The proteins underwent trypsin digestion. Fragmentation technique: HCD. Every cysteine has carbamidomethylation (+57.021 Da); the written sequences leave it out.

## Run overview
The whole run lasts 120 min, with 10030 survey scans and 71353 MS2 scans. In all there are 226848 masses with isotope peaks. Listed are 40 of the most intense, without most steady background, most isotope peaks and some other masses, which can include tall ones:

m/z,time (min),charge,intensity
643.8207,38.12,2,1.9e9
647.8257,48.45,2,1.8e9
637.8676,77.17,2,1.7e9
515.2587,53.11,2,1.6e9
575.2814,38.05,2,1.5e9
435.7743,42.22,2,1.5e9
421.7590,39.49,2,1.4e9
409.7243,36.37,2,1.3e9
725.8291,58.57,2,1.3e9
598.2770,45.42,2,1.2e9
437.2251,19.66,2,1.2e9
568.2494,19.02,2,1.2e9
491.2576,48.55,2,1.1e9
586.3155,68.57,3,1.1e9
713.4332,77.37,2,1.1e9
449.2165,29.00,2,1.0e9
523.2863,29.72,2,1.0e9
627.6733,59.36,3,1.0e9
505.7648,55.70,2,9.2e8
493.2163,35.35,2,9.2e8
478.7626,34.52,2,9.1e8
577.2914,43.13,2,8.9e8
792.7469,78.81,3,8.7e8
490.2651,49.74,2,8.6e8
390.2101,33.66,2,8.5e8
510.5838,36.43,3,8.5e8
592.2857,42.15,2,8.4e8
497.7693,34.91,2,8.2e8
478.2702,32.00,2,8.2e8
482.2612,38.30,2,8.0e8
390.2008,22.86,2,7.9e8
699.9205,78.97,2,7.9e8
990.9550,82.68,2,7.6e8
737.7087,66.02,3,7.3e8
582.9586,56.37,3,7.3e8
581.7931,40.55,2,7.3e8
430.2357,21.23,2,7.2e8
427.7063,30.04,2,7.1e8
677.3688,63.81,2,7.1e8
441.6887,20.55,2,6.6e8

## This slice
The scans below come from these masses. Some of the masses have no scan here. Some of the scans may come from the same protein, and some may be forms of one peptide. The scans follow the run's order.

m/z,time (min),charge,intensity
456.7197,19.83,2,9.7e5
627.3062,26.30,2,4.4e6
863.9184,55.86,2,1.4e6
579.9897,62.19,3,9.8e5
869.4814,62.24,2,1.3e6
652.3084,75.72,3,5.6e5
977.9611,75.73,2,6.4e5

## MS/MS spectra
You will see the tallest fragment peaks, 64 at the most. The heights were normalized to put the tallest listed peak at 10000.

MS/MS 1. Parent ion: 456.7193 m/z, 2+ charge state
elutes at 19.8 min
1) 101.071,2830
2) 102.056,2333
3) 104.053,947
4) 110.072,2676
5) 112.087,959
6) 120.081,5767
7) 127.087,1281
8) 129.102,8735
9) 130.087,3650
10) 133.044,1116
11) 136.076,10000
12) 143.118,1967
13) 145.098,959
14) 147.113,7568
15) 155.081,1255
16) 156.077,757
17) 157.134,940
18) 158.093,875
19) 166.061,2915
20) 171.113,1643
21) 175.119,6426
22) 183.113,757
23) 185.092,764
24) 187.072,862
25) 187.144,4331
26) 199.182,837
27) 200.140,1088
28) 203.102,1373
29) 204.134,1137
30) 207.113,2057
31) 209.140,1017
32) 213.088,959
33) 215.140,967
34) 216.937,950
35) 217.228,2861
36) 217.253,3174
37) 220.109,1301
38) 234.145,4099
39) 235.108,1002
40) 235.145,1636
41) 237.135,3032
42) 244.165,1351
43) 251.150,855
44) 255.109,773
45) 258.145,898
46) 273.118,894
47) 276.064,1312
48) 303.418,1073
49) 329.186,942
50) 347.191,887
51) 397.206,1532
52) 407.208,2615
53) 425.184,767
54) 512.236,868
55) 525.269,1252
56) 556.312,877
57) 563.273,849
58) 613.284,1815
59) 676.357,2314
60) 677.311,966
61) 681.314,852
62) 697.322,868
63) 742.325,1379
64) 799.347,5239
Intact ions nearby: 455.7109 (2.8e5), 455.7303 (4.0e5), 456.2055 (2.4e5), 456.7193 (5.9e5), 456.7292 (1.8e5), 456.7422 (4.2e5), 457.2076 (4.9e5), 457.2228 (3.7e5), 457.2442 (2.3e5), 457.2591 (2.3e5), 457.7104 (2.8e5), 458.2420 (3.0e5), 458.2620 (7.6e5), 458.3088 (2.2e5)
Peptide matches:
- LGETDYSK | 99%
Matched peaks:
1) 101.071,2830 unknown
2) 102.056,2333 E immonium
3) 104.053,947 unknown
4) 110.072,2676 unknown
5) 112.087,959 unknown
6) 120.081,5767 unknown
7) 127.087,1281 unknown
8) 129.102,8735 y1-18
9) 130.087,3650 y1-17
10) 133.044,1116 unknown
11) 136.076,10000 Y immonium
12) 143.118,1967 a2
13) 145.098,959 unknown
14) 147.113,7568 y1
15) 155.081,1255 unknown
16) 156.077,757 unknown
17) 157.134,940 unknown
18) 158.093,875 unknown
19) 166.061,2915 unknown
20) 171.113,1643 b2
21) 175.119,6426 unknown
22) 183.113,757 unknown
23) 185.092,764 unknown
24) 187.072,862 unknown
25) 187.144,4331 unknown
26) 199.182,837 unknown
27) 200.140,1088 unknown
28) 203.102,1373 unknown
29) 204.134,1137 unknown
30) 207.113,2057 unknown
31) 209.140,1017 unknown
32) 213.088,959 unknown
33) 215.140,967 unknown
34) 216.937,950 unknown
35) 217.228,2861 unknown
36) 217.253,3174 unknown
37) 220.109,1301 unknown
38) 234.145,4099 y2
39) 235.108,1002 unknown
40) 235.145,1636 unknown
41) 237.135,3032 unknown
42) 244.165,1351 unknown
43) 251.150,855 unknown
44) 255.109,773 unknown
45) 258.145,898 unknown
46) 273.118,894 unknown
47) 276.064,1312 unknown
48) 303.418,1073 unknown
49) 329.186,942 unknown
50) 347.191,887 unknown
51) 397.206,1532 y3
52) 407.208,2615 unknown
53) 425.184,767 unknown
54) 512.236,868 y4
55) 525.269,1252 unknown
56) 556.312,877 unknown
57) 563.273,849 unknown
58) 613.284,1815 y5
59) 676.357,2314 unknown
60) 677.311,966 unknown
61) 681.314,852 unknown
62) 697.322,868 unknown
63) 742.325,1379 y6
64) 799.347,5239 y7

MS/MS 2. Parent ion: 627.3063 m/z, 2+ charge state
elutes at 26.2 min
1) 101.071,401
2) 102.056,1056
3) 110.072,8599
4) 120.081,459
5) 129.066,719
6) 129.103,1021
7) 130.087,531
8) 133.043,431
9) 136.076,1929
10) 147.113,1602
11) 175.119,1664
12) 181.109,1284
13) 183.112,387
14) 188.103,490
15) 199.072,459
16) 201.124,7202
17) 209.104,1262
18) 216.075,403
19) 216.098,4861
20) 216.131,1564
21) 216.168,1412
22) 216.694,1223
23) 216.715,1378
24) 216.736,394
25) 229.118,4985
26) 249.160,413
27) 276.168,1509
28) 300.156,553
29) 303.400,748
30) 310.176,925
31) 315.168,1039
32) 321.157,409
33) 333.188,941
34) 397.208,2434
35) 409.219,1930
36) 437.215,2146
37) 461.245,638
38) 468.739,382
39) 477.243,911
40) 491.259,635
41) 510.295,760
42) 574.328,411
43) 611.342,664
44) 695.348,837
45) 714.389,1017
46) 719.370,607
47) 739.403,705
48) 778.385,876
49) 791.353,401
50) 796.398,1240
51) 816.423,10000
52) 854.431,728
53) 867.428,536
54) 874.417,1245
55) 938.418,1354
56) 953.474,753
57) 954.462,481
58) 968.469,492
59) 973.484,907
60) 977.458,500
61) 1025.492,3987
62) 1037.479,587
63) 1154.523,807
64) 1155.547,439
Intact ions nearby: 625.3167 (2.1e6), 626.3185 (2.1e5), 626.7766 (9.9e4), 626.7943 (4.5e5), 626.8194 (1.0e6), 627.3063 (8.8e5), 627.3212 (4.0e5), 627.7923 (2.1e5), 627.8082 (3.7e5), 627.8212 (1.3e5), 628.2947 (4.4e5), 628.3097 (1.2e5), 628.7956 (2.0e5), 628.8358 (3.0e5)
Peptide matches:
- VEGNDQTISYK | 99%
Matched peaks:
1) 101.071,401 Q immonium
2) 102.056,1056 E immonium
3) 110.072,8599 unknown
4) 120.081,459 unknown
5) 129.066,719 unknown
6) 129.103,1021 y1-18
7) 130.087,531 y1-17
8) 133.043,431 unknown
9) 136.076,1929 Y immonium
10) 147.113,1602 y1
11) 175.119,1664 unknown
12) 181.109,1284 unknown
13) 183.112,387 unknown
14) 188.103,490 unknown
15) 199.072,459 unknown
16) 201.124,7202 a2
17) 209.104,1262 unknown
18) 216.075,403 unknown
19) 216.098,4861 unknown
20) 216.131,1564 unknown
21) 216.168,1412 unknown
22) 216.694,1223 unknown
23) 216.715,1378 unknown
24) 216.736,394 unknown
25) 229.118,4985 b2
26) 249.160,413 unknown
27) 276.168,1509 unknown
28) 300.156,553 unknown
29) 303.400,748 unknown
30) 310.176,925 y2
31) 315.168,1039 unknown
32) 321.157,409 unknown
33) 333.188,941 unknown
34) 397.208,2434 y3
35) 409.219,1930 unknown
36) 437.215,2146 unknown
37) 461.245,638 unknown
38) 468.739,382 unknown
39) 477.243,911 unknown
40) 491.259,635 unknown
41) 510.295,760 y4
42) 574.328,411 unknown
43) 611.342,664 y5
44) 695.348,837 unknown
45) 714.389,1017 unknown
46) 719.370,607 unknown
47) 739.403,705 y6
48) 778.385,876 unknown
49) 791.353,401 unknown
50) 796.398,1240 unknown
51) 816.423,10000 unknown
52) 854.431,728 y7
53) 867.428,536 unknown
54) 874.417,1245 unknown
55) 938.418,1354 unknown
56) 953.474,753 unknown
57) 954.462,481 unknown
58) 968.469,492 y8
59) 973.484,907 unknown
60) 977.458,500 unknown
61) 1025.492,3987 y9
62) 1037.479,587 unknown
63) 1154.523,807 y10
64) 1155.547,439 unknown

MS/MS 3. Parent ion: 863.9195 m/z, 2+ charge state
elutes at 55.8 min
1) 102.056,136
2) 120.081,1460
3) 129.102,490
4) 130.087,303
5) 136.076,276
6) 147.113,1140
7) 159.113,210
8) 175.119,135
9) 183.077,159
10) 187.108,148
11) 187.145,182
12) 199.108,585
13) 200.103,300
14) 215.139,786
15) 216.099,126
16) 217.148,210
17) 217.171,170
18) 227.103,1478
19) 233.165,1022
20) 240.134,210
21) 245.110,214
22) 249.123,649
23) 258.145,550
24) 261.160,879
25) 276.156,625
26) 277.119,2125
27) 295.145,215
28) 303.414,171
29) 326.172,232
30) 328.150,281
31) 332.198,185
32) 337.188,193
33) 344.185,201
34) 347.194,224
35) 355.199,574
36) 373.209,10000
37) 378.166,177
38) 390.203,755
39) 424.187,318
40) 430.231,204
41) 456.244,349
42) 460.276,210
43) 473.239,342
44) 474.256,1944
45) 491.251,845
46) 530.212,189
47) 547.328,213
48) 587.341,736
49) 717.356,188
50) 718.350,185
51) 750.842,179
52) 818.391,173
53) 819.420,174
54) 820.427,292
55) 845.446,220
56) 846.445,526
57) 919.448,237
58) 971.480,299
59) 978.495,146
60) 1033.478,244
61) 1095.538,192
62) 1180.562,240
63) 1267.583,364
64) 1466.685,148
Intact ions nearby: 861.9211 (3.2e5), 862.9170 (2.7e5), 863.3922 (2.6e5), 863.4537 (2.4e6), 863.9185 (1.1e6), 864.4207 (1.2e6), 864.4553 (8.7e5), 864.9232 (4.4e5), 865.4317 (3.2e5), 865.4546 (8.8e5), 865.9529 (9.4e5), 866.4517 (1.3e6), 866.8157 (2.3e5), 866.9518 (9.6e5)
Peptide matches:
- FLAQSFNTNEDIAEK | 99%
Matched peaks:
1) 102.056,136 E immonium
2) 120.081,1460 F immonium
3) 129.102,490 y1-18
4) 130.087,303 y1-17
5) 136.076,276 unknown
6) 147.113,1140 y1
7) 159.113,210 unknown
8) 175.119,135 unknown
9) 183.077,159 unknown
10) 187.108,148 unknown
11) 187.145,182 unknown
12) 199.108,585 unknown
13) 200.103,300 unknown
14) 215.139,786 unknown
15) 216.099,126 unknown
16) 217.148,210 unknown
17) 217.171,170 unknown
18) 227.103,1478 unknown
19) 233.165,1022 a2
20) 240.134,210 unknown
21) 245.110,214 unknown
22) 249.123,649 unknown
23) 258.145,550 y2-18
24) 261.160,879 b2
25) 276.156,625 y2
26) 277.119,2125 unknown
27) 295.145,215 unknown
28) 303.414,171 unknown
29) 326.172,232 unknown
30) 328.150,281 unknown
31) 332.198,185 b3
32) 337.188,193 unknown
33) 344.185,201 unknown
34) 347.194,224 y3
35) 355.199,574 unknown
36) 373.209,10000 unknown
37) 378.166,177 unknown
38) 390.203,755 unknown
39) 424.187,318 unknown
40) 430.231,204 unknown
41) 456.244,349 unknown
42) 460.276,210 y4
43) 473.239,342 unknown
44) 474.256,1944 unknown
45) 491.251,845 unknown
46) 530.212,189 unknown
47) 547.328,213 unknown
48) 587.341,736 unknown
49) 717.356,188 unknown
50) 718.350,185 unknown
51) 750.842,179 unknown
52) 818.391,173 y7
53) 819.420,174 unknown
54) 820.427,292 unknown
55) 845.446,220 unknown
56) 846.445,526 unknown
57) 919.448,237 y8
58) 971.480,299 unknown
59) 978.495,146 unknown
60) 1033.478,244 y9
61) 1095.538,192 unknown
62) 1180.562,240 y10
63) 1267.583,364 b11
64) 1466.685,148 y13

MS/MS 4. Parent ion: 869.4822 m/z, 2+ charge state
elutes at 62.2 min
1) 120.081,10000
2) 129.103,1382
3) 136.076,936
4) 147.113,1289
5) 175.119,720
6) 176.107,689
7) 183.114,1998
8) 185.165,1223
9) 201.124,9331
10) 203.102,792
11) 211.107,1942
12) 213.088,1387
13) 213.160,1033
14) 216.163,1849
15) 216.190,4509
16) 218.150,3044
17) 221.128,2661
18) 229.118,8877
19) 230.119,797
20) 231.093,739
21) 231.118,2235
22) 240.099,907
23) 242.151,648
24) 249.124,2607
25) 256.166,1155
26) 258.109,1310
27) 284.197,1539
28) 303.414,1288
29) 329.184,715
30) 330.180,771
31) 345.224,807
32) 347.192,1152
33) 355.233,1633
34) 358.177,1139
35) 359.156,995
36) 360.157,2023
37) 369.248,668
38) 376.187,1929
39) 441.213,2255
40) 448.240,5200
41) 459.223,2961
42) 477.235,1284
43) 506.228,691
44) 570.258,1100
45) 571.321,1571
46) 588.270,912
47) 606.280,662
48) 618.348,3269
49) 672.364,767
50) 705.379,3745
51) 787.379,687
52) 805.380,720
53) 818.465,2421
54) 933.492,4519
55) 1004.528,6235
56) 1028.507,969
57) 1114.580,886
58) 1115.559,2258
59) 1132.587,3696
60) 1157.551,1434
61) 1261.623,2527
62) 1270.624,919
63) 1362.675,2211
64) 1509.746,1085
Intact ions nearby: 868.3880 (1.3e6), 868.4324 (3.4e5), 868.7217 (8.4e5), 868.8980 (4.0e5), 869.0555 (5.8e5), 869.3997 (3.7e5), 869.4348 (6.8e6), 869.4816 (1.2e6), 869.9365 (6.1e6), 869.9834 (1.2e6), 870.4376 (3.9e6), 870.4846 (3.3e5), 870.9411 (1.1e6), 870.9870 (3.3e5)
Peptide matches:
- IVAALLENNQTPEGIR | 90%
Matched peaks:
1) 120.081,10000 unknown
2) 129.103,1382 unknown
3) 136.076,936 unknown
4) 147.113,1289 unknown
5) 175.119,720 y1
6) 176.107,689 unknown
7) 183.114,1998 unknown
8) 185.165,1223 a2
9) 201.124,9331 unknown
10) 203.102,792 unknown
11) 211.107,1942 unknown
12) 213.088,1387 unknown
13) 213.160,1033 b2
14) 216.163,1849 unknown
15) 216.190,4509 unknown
16) 218.150,3044 unknown
17) 221.128,2661 unknown
18) 229.118,8877 unknown
19) 230.119,797 unknown
20) 231.093,739 unknown
21) 231.118,2235 unknown
22) 240.099,907 unknown
23) 242.151,648 unknown
24) 249.124,2607 unknown
25) 256.166,1155 unknown
26) 258.109,1310 unknown
27) 284.197,1539 b3
28) 303.414,1288 unknown
29) 329.184,715 unknown
30) 330.180,771 unknown
31) 345.224,807 y3
32) 347.192,1152 unknown
33) 355.233,1633 b4
34) 358.177,1139 unknown
35) 359.156,995 unknown
36) 360.157,2023 unknown
37) 369.248,668 unknown
38) 376.187,1929 unknown
39) 441.213,2255 unknown
40) 448.240,5200 unknown
41) 459.223,2961 unknown
42) 477.235,1284 unknown
43) 506.228,691 unknown
44) 570.258,1100 unknown
45) 571.321,1571 y5
46) 588.270,912 unknown
47) 606.280,662 unknown
48) 618.348,3269 unknown
49) 672.364,767 y6
50) 705.379,3745 unknown
51) 787.379,687 unknown
52) 805.380,720 unknown
53) 818.465,2421 unknown
54) 933.492,4519 unknown
55) 1004.528,6235 unknown
56) 1028.507,969 y9
57) 1114.580,886 unknown
58) 1115.559,2258 unknown
59) 1132.587,3696 unknown
60) 1157.551,1434 y10
61) 1261.623,2527 unknown
62) 1270.624,919 y11
63) 1362.675,2211 unknown
64) 1509.746,1085 unknown
Another precursor seems to contribute: EVFTEQADLSGITEAK (2+), giving y1 at 147.113 | y2 at 218.150 | b2 at 229.118 | y3 at 347.192 | b3 at 376.187 | y4 at 448.240 | b4 at 477.235 | b5 at 606.280 | y6 at 618.348 | y7 at 705.379 | y8 at 818.465 | y9 at 933.492 | y10 at 1004.528 | y11 at 1132.587 | y12 at 1261.623 | y13 at 1362.675 | y14 at 1509.746

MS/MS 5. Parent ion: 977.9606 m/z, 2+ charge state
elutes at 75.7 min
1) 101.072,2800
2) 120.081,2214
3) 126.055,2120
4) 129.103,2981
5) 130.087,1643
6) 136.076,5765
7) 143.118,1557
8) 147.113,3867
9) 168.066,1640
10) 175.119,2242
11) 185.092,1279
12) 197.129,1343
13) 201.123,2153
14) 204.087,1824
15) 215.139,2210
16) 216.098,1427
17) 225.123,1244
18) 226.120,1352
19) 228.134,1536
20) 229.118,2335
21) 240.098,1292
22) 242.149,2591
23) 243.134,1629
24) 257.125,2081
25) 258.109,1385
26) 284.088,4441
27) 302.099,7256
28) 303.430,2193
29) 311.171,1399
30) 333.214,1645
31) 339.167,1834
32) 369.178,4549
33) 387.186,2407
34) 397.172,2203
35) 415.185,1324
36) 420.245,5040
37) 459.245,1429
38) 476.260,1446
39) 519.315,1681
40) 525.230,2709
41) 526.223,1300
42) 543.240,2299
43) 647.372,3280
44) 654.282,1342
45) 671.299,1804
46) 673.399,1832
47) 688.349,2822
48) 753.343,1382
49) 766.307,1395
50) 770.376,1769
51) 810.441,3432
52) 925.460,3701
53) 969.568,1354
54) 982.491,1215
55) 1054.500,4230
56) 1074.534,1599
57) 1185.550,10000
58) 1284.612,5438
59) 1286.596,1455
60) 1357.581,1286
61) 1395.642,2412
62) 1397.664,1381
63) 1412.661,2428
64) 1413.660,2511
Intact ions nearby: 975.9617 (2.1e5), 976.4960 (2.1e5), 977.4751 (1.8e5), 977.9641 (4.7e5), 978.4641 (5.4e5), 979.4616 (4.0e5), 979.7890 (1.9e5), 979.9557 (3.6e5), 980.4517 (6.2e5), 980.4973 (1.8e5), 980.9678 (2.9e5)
Peptide matches:
- EGDLQQVMEDYGAVSSVK | 99%
Matched peaks:
1) 101.072,2800 Q immonium
2) 120.081,2214 unknown
3) 126.055,2120 unknown
4) 129.103,2981 y1-18
5) 130.087,1643 y1-17
6) 136.076,5765 Y immonium
7) 143.118,1557 unknown
8) 147.113,3867 y1
9) 168.066,1640 unknown
10) 175.119,2242 unknown
11) 185.092,1279 unknown
12) 197.129,1343 unknown
13) 201.123,2153 int(DL-28)
14) 204.087,1824 unknown
15) 215.139,2210 unknown
16) 216.098,1427 unknown
17) 225.123,1244 unknown
18) 226.120,1352 unknown
19) 228.134,1536 int(QV)
20) 229.118,2335 int(DL)
21) 240.098,1292 unknown
22) 242.149,2591 int(LQ)
23) 243.134,1629 unknown
24) 257.125,2081 int(QQ)
25) 258.109,1385 unknown
26) 284.088,4441 b3-18
27) 302.099,7256 b3
28) 303.430,2193 unknown
29) 311.171,1399 unknown
30) 333.214,1645 y3
31) 339.167,1834 unknown
32) 369.178,4549 unknown
33) 387.186,2407 a4
34) 397.172,2203 b4-18
35) 415.185,1324 b4
36) 420.245,5040 y4
37) 459.245,1429 unknown
38) 476.260,1446 unknown
39) 519.315,1681 y5
40) 525.230,2709 b5-18
41) 526.223,1300 unknown
42) 543.240,2299 b5
43) 647.372,3280 y7
44) 654.282,1342 b6-17
45) 671.299,1804 b6
46) 673.399,1832 unknown
47) 688.349,2822 unknown
48) 753.343,1382 b7-17
49) 766.307,1395 unknown
50) 770.376,1769 b7
51) 810.441,3432 y8
52) 925.460,3701 y9
53) 969.568,1354 unknown
54) 982.491,1215 unknown
55) 1054.500,4230 y10
56) 1074.534,1599 unknown
57) 1185.550,10000 y11
58) 1284.612,5438 y12
59) 1286.596,1455 unknown
60) 1357.581,1286 unknown
61) 1395.642,2412 y13-17
62) 1397.664,1381 unknown
63) 1412.661,2428 y13
64) 1413.660,2511 y13 13C

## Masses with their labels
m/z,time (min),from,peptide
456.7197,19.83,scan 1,LGETDYSK
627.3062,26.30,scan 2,VEGNDQTISYK
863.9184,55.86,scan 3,FLAQSFNTNEDIAEK
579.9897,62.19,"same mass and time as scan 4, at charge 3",IVAALLENNQTPEGIR
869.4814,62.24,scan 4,IVAALLENNQTPEGIR
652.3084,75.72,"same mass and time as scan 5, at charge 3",EGDLQQVMEDYGAVSSVK
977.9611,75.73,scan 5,EGDLQQVMEDYGAVSSVK